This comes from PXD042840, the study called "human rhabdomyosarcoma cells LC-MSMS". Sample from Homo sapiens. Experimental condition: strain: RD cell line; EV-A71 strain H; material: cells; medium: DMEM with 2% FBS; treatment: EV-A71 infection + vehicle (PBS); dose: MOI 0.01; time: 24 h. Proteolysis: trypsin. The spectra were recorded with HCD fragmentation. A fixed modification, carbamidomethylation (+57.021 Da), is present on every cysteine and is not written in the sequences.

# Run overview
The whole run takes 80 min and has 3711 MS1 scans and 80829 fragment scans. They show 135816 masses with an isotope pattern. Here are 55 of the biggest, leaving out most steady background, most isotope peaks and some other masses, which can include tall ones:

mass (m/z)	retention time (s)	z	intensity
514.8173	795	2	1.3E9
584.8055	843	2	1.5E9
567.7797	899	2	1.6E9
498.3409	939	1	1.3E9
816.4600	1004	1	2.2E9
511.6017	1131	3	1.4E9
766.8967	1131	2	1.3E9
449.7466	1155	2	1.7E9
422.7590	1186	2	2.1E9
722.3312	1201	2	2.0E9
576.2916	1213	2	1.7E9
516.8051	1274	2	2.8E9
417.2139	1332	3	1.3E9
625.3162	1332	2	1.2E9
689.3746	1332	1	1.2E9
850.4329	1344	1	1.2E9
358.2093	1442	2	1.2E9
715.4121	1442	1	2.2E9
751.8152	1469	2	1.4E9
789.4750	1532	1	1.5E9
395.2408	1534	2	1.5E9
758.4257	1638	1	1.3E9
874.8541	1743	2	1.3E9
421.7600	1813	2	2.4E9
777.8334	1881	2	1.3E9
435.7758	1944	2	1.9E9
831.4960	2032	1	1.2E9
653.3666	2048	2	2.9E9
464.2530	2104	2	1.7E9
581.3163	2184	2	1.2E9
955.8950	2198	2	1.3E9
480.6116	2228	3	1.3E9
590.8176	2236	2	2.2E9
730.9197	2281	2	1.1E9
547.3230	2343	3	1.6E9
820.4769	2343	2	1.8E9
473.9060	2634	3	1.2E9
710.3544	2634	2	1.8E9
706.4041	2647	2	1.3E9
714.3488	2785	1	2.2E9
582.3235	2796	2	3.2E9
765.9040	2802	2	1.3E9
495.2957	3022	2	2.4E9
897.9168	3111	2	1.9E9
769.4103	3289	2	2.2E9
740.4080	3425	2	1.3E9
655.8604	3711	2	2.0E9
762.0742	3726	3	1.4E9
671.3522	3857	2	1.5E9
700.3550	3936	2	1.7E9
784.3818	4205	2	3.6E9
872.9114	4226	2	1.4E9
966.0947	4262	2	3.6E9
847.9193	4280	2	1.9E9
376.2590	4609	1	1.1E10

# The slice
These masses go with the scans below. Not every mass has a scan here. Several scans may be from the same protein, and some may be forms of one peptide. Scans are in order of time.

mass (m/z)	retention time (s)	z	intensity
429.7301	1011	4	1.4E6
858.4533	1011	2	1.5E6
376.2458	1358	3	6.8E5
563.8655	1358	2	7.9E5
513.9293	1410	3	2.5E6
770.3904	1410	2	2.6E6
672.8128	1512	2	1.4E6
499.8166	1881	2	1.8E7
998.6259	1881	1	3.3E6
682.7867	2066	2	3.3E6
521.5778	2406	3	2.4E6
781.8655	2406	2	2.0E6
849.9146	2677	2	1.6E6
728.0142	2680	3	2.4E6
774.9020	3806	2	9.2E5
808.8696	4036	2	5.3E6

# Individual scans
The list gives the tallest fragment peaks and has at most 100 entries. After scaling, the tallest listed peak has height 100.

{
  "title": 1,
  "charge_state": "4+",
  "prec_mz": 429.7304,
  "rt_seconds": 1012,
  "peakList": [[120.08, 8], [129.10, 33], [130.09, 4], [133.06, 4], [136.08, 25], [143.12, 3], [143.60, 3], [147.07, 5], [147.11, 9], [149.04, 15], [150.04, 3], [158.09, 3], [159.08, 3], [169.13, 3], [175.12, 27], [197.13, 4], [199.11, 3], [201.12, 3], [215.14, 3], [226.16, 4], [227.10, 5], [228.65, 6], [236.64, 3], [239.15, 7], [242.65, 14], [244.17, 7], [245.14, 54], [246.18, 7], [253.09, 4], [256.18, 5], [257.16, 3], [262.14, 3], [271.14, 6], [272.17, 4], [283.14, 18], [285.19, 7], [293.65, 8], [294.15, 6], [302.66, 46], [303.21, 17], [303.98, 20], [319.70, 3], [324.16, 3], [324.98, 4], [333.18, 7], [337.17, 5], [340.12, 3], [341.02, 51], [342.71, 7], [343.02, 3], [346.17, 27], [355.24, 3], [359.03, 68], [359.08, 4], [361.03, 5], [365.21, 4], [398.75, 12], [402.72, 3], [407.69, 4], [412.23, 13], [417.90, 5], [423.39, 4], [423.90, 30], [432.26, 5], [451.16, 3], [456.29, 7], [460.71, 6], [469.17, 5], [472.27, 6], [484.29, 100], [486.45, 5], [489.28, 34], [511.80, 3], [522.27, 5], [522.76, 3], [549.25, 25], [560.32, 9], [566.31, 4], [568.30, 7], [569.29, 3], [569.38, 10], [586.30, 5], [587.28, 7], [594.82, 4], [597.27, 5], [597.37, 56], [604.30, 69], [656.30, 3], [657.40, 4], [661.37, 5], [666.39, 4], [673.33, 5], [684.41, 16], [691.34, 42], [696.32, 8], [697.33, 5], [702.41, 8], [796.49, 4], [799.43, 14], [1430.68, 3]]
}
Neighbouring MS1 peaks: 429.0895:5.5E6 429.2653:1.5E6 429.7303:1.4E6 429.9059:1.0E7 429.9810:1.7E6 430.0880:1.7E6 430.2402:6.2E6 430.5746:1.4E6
Proposed peptide: HN[+0.9840]SEKPPEPVKPEVK
Certainty: 90%
Ion assignments: y1-H2O at 129.10, y1-NH3 at 130.09, y1 at 147.11, y4++ at 236.64, y2 at 246.18, b2 at 253.09, b3 at 340.12, y7++ at 398.75, b4-H2O at 451.16, b8++ at 460.71, b4 at 469.17, y9++ at 511.80, y10++ at 560.32, b5 at 597.27, y7 at 796.49

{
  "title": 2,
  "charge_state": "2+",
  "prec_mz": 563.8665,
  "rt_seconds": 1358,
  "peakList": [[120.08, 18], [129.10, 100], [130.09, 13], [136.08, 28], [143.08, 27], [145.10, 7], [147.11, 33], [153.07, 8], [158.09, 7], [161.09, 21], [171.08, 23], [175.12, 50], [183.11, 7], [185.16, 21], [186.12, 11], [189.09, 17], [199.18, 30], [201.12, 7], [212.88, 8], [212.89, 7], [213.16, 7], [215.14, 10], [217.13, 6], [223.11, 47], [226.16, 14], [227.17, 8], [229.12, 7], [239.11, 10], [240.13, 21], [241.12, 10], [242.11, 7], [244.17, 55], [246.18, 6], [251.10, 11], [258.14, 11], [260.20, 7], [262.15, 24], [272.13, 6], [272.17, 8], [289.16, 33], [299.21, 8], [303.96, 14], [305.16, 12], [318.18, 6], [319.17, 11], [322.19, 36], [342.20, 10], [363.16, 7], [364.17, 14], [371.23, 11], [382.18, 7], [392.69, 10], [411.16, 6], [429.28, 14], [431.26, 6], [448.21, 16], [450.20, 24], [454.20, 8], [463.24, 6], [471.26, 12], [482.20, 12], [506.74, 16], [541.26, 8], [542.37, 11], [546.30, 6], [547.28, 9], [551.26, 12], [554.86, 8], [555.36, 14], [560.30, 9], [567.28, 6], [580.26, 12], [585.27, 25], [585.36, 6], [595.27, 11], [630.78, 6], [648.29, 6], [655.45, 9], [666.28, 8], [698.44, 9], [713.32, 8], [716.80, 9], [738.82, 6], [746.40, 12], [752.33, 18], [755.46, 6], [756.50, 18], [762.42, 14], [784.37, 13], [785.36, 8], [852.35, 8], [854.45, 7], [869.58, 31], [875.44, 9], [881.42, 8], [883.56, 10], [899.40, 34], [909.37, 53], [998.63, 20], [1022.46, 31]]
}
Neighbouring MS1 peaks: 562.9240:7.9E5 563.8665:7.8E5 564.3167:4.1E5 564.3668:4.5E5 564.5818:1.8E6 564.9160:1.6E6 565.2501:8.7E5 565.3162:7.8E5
Proposed peptide: KELTLLGKPK
Certainty: 99%
Ion assignments: y1-H2O at 129.10, y1-NH3 at 130.09, y1 at 147.11, y2-H2O at 226.16, b2-H2O at 240.13, b2-NH3 at 241.12, y2 at 244.17, b2 at 258.14, b3 at 371.23, y4 at 429.28, y5 at 542.37, prec-H2O++ at 554.86, b5 at 585.36, y6 at 655.45, b6 at 698.44, b7 at 755.46, y7 at 756.50, y8 at 869.58, b8 at 883.56, y9 at 998.63

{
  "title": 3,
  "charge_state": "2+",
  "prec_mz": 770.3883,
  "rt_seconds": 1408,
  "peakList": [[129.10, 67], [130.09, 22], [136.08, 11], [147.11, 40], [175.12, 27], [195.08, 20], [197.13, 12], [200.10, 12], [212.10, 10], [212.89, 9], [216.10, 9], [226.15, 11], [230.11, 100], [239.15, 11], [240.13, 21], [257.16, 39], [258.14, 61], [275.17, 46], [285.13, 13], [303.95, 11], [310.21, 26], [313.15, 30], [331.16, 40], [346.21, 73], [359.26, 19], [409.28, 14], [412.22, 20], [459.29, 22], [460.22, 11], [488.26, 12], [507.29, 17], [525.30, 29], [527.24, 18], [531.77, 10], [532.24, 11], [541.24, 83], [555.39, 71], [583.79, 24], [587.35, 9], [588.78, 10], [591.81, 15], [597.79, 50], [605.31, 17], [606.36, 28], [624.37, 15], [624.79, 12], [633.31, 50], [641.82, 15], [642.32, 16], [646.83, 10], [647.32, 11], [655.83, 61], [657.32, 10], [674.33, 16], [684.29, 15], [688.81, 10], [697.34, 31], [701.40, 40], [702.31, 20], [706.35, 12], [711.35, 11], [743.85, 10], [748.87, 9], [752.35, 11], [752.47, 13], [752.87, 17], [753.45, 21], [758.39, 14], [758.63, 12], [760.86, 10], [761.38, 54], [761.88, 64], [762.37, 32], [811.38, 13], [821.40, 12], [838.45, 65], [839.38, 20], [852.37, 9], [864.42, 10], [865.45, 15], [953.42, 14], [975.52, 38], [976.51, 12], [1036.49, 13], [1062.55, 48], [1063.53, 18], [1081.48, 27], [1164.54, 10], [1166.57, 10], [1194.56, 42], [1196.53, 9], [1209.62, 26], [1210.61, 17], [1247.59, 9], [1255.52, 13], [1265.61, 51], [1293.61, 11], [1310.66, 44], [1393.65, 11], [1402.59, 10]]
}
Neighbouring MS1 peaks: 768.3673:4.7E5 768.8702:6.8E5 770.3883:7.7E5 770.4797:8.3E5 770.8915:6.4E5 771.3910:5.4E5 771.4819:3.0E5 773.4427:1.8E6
Proposed peptide: TQTFSHHNQLAQK
Certainty: 99%
Ion assignments: y1-H2O at 129.10, y1-NH3 at 130.09, y1 at 147.11, internal AQ at 200.10, b2-H2O at 212.10, b2 at 230.11, y2-H2O at 257.16, y2-NH3 at 258.14, y2 at 275.17, b3-H2O at 313.15, b3 at 331.16, y3 at 346.21, y4 at 459.29, b4-H2O at 460.22, y8++ at 488.26, y9++ at 531.77, b9-H2O++ at 532.24, b9++ at 541.24, y5 at 587.35, b10-H2O++ at 588.78, b10++ at 597.79, y10++ at 605.31, b11-NH3++ at 624.79, b11++ at 633.31, y11-H2O++ at 646.83, y11-NH3++ at 647.32, y11++ at 655.83, b12-NH3++ at 688.81, b12++ at 697.34, y6 at 701.40, y12-NH3++ at 711.35, prec-H2O++ at 761.38, prec-NH3++ at 761.88, a7 at 811.38, y7 at 838.45, b7 at 839.38, b8 at 953.42, y8 at 975.52, y9 at 1062.55, b9 at 1081.48, a10 at 1166.57, b10 at 1194.56, y10 at 1209.62, b11-H2O at 1247.59, b11 at 1265.61, y11-NH3 at 1293.61, y11 at 1310.66, b12 at 1393.65

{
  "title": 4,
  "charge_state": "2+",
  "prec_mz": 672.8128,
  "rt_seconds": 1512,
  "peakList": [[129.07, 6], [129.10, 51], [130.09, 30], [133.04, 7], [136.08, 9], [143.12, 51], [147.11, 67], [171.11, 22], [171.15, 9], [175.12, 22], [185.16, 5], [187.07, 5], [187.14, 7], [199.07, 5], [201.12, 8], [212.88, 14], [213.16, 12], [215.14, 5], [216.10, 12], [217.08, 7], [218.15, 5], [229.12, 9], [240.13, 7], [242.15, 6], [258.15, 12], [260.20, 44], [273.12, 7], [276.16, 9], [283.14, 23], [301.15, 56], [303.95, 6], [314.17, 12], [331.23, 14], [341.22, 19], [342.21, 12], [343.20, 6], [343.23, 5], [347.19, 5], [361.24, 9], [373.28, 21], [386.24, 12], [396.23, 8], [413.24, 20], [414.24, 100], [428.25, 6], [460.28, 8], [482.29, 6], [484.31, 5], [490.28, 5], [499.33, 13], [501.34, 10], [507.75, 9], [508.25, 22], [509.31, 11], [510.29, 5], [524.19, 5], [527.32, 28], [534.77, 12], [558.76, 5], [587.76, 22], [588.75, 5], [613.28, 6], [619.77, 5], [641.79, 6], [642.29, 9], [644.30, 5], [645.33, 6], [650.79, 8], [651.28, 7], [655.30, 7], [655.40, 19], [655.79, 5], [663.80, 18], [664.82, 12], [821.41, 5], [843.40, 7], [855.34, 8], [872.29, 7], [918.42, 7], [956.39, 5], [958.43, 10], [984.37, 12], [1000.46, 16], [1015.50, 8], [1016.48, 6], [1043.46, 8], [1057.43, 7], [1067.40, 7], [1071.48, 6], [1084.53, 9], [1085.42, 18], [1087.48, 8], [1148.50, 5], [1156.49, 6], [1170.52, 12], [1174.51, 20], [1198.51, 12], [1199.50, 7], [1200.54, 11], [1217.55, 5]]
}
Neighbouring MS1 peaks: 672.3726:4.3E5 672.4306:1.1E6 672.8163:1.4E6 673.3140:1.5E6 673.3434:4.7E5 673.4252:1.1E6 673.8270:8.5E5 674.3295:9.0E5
Proposed peptide: GLSEDTTEETLK and a sodium ion in place of a proton (+21.982 Da), position not fixed by the fragments
Certainty: 90%
Ion assignments: y1-H2O at 129.10, y1-NH3 at 130.09, a2 at 143.12, y1 at 147.11, b2 at 171.11, b3-H2O at 240.13, b3 at 258.15, y2 at 260.20, y3-H2O at 343.23, y3 at 361.24, y4 at 490.28, b5 at 524.19, y10++ at 587.76, y11++ at 644.30, prec-H2O++ at 663.80, b8 at 855.34, y8 at 958.43, b9 at 984.37, a10 at 1057.43, b10-H2O at 1067.40, b10 at 1085.42, y9 at 1087.48, y10-H2O at 1156.49, y10 at 1174.51, b11 at 1198.51

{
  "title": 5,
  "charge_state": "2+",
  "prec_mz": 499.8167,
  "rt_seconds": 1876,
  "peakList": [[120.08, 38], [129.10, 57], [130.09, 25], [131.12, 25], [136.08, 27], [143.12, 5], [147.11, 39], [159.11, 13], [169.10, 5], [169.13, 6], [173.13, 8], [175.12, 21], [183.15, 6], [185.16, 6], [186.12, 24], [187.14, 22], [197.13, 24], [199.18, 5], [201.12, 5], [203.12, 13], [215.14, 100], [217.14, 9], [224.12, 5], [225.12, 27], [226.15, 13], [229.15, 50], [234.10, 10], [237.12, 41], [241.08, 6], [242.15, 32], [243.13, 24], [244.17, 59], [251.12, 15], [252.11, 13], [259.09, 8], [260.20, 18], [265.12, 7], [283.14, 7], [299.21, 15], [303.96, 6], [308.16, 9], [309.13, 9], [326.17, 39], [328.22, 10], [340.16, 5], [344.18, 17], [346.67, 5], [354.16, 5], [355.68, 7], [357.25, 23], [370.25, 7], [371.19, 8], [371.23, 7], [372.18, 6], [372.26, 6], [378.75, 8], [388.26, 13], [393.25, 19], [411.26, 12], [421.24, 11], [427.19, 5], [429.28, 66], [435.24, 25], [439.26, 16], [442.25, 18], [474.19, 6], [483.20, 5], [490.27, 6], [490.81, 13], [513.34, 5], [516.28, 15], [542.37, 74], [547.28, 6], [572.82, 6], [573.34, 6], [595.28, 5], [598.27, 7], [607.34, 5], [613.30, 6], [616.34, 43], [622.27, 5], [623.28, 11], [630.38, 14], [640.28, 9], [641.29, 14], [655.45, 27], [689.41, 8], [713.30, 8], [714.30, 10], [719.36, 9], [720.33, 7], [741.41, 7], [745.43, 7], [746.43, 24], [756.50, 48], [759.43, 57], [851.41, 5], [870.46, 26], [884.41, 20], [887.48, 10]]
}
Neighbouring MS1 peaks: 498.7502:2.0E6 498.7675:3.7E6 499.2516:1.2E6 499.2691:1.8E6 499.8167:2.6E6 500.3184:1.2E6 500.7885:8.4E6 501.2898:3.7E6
Against scan 2, this peptide measures about 128.10 Da lighter. Shared peaks include that scan's y1, y2, y4, y5, y6 and y7. Moved by the same mass: scan 2's b3 to 243.13 (b2 here).
Proposed peptide: ELTLLGKPK
Certainty: 99%
Ion assignments: y1-H2O at 129.10, y1-NH3 at 130.09, y1 at 147.11, a2 at 215.14, b2-H2O at 225.12, y2-H2O at 226.15, b2 at 243.13, y2 at 244.17, internal LGK at 299.21, b3-H2O at 326.17, internal LTL at 328.22, b3 at 344.18, y3 at 372.26, y7++ at 378.75, y4 at 429.28, b4-H2O at 439.26, prec-H2O++ at 490.81, y5 at 542.37, y6 at 655.45, y7 at 756.50

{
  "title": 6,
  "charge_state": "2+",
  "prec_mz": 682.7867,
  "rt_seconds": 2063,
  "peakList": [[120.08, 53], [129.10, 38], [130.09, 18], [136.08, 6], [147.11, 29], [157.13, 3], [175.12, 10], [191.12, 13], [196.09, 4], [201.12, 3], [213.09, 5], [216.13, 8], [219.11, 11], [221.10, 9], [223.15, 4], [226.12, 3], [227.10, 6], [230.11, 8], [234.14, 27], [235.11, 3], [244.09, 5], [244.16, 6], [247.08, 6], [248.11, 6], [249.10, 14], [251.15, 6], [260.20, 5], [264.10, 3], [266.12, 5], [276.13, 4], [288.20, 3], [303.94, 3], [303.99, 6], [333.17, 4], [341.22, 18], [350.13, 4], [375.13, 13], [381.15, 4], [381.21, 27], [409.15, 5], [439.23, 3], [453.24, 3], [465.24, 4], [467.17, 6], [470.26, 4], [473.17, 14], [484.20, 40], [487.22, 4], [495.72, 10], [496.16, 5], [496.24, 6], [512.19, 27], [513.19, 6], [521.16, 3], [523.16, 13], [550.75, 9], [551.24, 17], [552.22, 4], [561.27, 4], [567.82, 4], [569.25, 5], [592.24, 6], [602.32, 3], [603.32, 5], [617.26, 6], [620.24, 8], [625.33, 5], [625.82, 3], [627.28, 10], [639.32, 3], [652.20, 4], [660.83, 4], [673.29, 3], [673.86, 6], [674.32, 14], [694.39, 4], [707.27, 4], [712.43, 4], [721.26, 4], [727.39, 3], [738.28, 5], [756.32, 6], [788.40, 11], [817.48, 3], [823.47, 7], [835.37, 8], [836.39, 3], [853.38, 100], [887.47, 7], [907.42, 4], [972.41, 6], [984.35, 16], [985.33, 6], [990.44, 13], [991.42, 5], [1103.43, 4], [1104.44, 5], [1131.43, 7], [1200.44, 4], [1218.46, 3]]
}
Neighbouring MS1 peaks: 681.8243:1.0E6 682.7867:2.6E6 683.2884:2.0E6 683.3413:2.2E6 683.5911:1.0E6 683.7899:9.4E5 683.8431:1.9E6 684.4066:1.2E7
Proposed peptide: MDQHPEMDFSK
Certainty: 99%
Ion assignments: imm(F) at 120.08, y1-H2O at 129.10, y1-NH3 at 130.09, y1 at 147.11, y2-H2O at 216.13, internal PE at 227.10, y2 at 234.14, internal FS at 235.11, internal DQ at 244.09, b2 at 247.08, internal QH at 266.12, internal DFS at 350.13, b3 at 375.13, internal DQH at 381.15, y3 at 381.21, internal PEMD at 473.17, a4 at 484.20, y8++ at 495.72, y4 at 496.24, b4 at 512.19, y9-H2O++ at 550.75, y9-NH3++ at 551.24, y10++ at 617.26, internal PEMDF at 620.24, y5 at 627.28, internal PEMDFS at 707.27, b6-NH3 at 721.26, b6 at 738.28, y6 at 756.32, y7-H2O at 835.37, y7 at 853.38, y8-H2O at 972.41, b8 at 984.35, y8 at 990.44, a9 at 1103.43, b9 at 1131.43, b10-H2O at 1200.44, b10 at 1218.46

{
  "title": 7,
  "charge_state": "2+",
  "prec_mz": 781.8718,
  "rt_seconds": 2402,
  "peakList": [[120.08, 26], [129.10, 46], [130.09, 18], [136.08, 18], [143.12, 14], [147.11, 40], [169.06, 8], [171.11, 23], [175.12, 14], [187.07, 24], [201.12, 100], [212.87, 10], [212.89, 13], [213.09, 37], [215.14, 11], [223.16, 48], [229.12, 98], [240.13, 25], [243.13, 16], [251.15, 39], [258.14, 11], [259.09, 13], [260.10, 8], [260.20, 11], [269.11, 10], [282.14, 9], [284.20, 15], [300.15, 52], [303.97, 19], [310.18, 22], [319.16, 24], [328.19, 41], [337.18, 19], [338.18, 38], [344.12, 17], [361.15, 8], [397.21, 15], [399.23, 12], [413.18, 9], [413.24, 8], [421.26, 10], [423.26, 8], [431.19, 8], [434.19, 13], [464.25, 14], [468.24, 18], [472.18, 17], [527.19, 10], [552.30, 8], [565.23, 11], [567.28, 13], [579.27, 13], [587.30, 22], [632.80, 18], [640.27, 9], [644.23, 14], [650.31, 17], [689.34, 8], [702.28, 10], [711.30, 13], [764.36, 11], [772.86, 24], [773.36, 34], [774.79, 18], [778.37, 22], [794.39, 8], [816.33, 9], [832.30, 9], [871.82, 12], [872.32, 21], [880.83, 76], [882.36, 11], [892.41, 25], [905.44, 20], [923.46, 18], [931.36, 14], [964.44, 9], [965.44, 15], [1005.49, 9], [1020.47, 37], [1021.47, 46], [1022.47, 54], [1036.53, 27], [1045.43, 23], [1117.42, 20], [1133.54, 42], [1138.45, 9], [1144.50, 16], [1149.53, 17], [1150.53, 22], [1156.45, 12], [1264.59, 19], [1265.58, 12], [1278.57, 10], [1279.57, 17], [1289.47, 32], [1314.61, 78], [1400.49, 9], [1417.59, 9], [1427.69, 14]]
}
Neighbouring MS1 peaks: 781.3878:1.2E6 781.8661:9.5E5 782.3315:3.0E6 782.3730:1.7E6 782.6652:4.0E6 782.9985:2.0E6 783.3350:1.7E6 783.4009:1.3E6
Proposed peptide: EEMHLEDSANFIK
Certainty: 90%
Ion assignments: imm(F) at 120.08, y1-H2O at 129.10, y1-NH3 at 130.09, y1 at 147.11, b2 at 259.09, y2 at 260.20, b4 at 527.19, y10++ at 587.30, b5 at 640.27, prec-H2O++ at 772.86, prec-H2O++ 13C at 773.36, y7 at 794.39, y8-H2O at 905.44, y8 at 923.46, y9 at 1036.53, b10-H2O at 1138.45, b10 at 1156.45
Likely also present: DLVASVPDMQGDGEDNHMDGDK/3 at m/z 782.33, with b2 at 229.12, y3 at 319.16, b3 at 328.19, b4 at 399.23, y4 at 434.19, y5 at 565.23, y6 at 702.28, y7 at 816.33, y10 at 1117.42, y12 at 1289.47

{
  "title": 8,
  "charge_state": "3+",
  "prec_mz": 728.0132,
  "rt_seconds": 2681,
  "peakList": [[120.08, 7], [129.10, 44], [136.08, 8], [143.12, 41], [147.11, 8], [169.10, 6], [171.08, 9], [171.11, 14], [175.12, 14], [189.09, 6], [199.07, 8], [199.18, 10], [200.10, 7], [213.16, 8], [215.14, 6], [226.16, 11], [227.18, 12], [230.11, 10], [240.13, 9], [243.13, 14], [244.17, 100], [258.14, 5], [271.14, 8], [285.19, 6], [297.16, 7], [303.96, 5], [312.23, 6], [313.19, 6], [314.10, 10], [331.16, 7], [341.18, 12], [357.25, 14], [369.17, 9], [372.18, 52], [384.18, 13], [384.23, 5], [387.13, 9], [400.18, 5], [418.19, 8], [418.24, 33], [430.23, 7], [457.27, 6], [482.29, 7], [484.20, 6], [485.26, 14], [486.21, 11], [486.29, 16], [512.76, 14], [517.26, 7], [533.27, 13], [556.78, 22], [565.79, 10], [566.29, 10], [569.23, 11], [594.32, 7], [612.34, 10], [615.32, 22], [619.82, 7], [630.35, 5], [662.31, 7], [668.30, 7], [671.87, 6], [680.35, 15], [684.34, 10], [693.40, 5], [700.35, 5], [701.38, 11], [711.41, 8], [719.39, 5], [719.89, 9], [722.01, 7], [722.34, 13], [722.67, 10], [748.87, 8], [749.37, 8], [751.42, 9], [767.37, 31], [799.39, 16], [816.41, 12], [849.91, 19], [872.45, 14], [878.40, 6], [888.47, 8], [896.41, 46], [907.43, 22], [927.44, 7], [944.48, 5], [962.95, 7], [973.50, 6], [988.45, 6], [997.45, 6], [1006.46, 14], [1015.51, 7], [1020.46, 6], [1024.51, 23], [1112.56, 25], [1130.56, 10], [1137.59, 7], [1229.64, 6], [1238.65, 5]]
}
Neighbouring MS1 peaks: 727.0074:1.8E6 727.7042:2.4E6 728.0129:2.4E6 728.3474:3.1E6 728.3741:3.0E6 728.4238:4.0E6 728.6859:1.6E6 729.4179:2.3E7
Against scan 4, this peptide measures about 837.41 Da heavier. Shared peaks include scan 4's b2 and b3. Moved by the same mass, divided by the ion's charge: scan 4's y10++ to 1006.46 (y18++ here).
Proposed peptide: GLSE[-18.0106]DTTEETLKESFDGSVR
Certainty: 80%
Alternative assignments: something else, 20%
Ion assignments: imm(F) at 120.08, a2 at 143.12, b2 at 171.11, y1 at 175.12, b3-H2O at 240.13, b3 at 258.14, internal SE[-18.0106]D at 314.10, a4 at 341.18, b4 at 369.17, y4 at 418.24, b5 at 484.20, y9++ at 512.76, y5 at 533.27, y11++ at 619.82, b7-H2O at 668.30, y12++ at 684.34, prec-H2O+++ at 722.01, prec-NH3+++ at 722.34, y13++ at 748.87, y13++ 13C at 749.37, y7 at 767.37, y14++ at 799.39, y15++ at 849.91, y8-H2O at 878.40, y8 at 896.41, y16++ at 907.43, y17++ at 962.95, y18-H2O++ at 997.45, y18++ at 1006.46, y9 at 1024.51, y10 at 1137.59, y11 at 1238.65

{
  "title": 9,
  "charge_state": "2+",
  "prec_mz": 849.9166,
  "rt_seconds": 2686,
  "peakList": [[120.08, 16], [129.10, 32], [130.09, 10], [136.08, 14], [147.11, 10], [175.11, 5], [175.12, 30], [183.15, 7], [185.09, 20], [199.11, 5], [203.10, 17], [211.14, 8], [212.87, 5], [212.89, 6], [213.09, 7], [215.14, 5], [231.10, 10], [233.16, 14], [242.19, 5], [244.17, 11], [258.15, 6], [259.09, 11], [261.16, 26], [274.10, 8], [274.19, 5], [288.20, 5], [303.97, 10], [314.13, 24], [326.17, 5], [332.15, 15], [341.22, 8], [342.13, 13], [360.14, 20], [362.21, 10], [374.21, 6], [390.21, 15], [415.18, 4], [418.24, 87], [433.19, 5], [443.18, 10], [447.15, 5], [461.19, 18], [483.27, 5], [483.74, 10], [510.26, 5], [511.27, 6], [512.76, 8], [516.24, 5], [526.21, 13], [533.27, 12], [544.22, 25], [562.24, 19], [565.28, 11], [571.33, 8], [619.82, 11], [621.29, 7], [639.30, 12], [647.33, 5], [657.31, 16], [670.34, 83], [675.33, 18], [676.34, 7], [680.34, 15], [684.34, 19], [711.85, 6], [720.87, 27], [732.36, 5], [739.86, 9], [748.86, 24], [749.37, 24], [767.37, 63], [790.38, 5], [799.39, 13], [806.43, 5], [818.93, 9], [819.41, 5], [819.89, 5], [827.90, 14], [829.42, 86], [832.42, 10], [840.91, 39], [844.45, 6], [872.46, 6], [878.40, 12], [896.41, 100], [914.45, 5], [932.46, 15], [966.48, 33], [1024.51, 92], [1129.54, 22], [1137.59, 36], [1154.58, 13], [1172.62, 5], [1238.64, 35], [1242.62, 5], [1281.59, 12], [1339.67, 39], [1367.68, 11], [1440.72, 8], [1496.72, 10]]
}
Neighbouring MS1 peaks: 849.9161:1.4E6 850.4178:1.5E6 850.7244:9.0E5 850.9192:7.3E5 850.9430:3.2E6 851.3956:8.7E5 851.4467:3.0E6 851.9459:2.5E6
Proposed peptide: TTEETLKESFDGSVR
Certainty: 99%
Ion assignments: imm(F) at 120.08, a2 at 175.11, y1 at 175.12, b2-H2O at 185.09, b2 at 203.10, internal TE-H2O at 213.09, internal TL at 215.14, internal TE at 231.10, internal LK at 242.19, internal KE at 258.15, internal EE at 259.09, y2 at 274.19, b3-H2O at 314.13, b3 at 332.15, internal TEE-H2O at 342.13, internal TEE at 360.14, y4 at 418.24, a4 at 433.19, b4-H2O at 443.18, b4 at 461.19, y9++ at 512.76, y5-NH3 at 516.24, y5 at 533.27, b5-H2O at 544.22, b5 at 562.24, y11++ at 619.82, a6 at 647.33, b6-H2O at 657.31, b6 at 675.33, y6 at 680.34, y12++ at 684.34, y13-H2O++ at 739.86, y13++ at 748.86, y13++ 13C at 749.37, y7 at 767.37, y14++ at 799.39, prec-H2O++ at 840.91, y8-H2O at 878.40, y8 at 896.41, b8-H2O at 914.45, b8 at 932.46, y9 at 1024.51, y10 at 1137.59, y11 at 1238.64, b11 at 1281.59, y12 at 1367.68, y13 at 1496.72

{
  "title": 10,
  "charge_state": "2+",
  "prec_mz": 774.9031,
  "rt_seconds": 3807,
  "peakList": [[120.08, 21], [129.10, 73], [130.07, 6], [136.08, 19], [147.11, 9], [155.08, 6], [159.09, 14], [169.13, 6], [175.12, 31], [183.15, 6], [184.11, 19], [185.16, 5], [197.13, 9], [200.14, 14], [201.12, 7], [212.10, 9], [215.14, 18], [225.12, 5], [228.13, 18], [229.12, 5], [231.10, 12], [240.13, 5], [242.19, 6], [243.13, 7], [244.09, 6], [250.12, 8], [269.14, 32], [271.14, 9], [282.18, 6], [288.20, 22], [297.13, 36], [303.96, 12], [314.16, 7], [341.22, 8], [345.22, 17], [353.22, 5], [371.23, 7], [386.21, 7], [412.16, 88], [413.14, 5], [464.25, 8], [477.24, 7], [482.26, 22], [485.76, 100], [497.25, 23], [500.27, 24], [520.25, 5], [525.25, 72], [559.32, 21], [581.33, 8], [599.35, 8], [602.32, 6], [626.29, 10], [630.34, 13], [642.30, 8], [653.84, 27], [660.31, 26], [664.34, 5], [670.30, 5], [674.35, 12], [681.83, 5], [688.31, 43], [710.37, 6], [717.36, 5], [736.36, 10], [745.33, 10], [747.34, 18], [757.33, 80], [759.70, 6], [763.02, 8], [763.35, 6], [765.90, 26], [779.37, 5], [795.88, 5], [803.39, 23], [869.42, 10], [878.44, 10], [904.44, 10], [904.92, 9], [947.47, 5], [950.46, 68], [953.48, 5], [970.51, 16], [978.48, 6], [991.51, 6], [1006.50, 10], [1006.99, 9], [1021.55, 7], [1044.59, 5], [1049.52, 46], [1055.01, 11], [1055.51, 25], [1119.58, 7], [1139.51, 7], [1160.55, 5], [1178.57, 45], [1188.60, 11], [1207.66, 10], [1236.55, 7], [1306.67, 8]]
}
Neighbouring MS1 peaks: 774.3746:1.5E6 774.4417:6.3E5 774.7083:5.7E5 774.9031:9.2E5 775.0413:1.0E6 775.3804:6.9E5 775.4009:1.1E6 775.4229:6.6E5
Proposed peptide: ELKEVFEDAAEIR
Certainty: 99%
Ion assignments: imm(F) at 120.08, y1 at 175.12, a2 at 215.14, b2-H2O at 225.12, b2 at 243.13, y2 at 288.20, b3-H2O at 353.22, b3 at 371.23, b4-H2O at 482.26, b4 at 500.27, y5 at 559.32, b5-H2O at 581.33, b5 at 599.35, y11++ at 653.84, y6 at 674.35, y12++ at 710.37, prec-H2O++ at 765.90, y7 at 803.39, y8 at 950.46, y9 at 1049.52, y10-H2O at 1160.55, y10 at 1178.57, y11 at 1306.67

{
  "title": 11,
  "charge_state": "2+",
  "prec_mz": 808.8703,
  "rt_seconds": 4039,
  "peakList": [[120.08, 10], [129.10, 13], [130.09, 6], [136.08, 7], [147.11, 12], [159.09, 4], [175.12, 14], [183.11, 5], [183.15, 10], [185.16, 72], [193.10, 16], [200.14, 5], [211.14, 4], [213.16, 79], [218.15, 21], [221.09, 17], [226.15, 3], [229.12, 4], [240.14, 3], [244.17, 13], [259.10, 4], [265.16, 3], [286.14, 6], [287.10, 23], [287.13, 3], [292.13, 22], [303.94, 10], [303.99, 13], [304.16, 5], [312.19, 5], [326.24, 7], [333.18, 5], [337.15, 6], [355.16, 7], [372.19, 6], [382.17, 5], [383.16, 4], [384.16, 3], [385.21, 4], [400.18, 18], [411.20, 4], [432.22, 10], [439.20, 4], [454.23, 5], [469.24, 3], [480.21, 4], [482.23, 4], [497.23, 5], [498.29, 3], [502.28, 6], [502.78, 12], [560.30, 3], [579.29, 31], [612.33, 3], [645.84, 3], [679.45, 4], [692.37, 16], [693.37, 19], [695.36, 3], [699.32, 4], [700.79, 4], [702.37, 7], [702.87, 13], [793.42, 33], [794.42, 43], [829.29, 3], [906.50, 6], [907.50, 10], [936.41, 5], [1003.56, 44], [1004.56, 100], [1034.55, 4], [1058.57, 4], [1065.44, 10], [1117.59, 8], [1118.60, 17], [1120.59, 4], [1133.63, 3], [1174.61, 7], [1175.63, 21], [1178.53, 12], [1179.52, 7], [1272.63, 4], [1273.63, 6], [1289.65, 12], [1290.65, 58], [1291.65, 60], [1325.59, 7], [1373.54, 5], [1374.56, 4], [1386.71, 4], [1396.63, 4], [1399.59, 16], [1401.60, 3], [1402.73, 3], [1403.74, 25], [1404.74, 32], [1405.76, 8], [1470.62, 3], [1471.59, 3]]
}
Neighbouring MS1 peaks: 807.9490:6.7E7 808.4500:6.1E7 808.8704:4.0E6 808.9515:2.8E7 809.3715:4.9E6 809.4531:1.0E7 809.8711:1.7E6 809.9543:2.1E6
Proposed peptide: GYAFIEFASFEDAK and a sodium ion in place of a proton (+21.982 Da), position not fixed by the fragments
Certainty: 40%
Alternative assignments: something else, 60%
Ion assignments: imm(F) at 120.08, y1-H2O at 129.10, y1-NH3 at 130.09, imm(Y) at 136.08, y1 at 147.11, a2 at 193.10, y2-H2O at 200.14, y2 at 218.15, b2 at 221.09, b3 at 292.13, y3-H2O at 337.15, y3 at 355.16, a4 at 411.20, b4 at 439.20, y8 at 936.41, y9 at 1065.44, y10 at 1178.53, y11 at 1325.59, y12 at 1396.63, b12 at 1399.59, b13 at 1470.62

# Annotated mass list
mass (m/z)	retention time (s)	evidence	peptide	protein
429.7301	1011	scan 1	HN[+0.9840]SEKPPEPVKPEVK	CHORDC1
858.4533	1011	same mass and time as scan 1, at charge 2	HN[+0.9840]SEKPPEPVKPEVK	CHORDC1
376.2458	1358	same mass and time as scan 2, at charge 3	KELTLLGKPK	TFAM
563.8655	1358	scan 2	KELTLLGKPK	TFAM
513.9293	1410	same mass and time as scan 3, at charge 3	TQTFSHHNQLAQK	NUDC
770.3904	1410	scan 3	TQTFSHHNQLAQK	NUDC
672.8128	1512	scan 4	GLSEDTTEETLK plus a sodium ion in place of a proton (+21.982 Da), site not determined	NCL
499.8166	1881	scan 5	ELTLLGKPK	TFAM
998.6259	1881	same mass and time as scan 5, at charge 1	ELTLLGKPK	TFAM
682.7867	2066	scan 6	MDQHPEMDFSK	NUDC
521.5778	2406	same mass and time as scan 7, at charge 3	EEMHLEDSANFIK	ATP2A2
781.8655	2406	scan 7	EEMHLEDSANFIK	ATP2A2
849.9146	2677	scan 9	TTEETLKESFDGSVR	NCL
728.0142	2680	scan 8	GLSE[-18.0106]DTTEETLKESFDGSVR (uncertain)	NCL, if the peptide is right
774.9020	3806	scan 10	ELKEVFEDAAEIR	NCL
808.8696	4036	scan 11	GYAFIEFASFEDAK and a sodium ion in place of a proton (+21.982 Da), position not fixed by the fragments (only a guess)	NCL, if the peptide is right

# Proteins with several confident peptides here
- Scans 2 and 5: 2 peptides of Transcription factor A, mitochondrial (TFAM, Q00059). These scans cover residues 147-156 of its 246 residues.
- Scans 3 and 6: 2 peptides of Nuclear migration protein nudC (NUDC, Q9Y266). These scans cover residues 56-68 and 317-327 of its 331 residues.
- Scans 4, 9 and 10: 3 peptides of Nucleolin (NCL, P19338). These scans cover residues 408-420 and 578-597 of its 710 residues. Scans 8 and 11 may belong here too.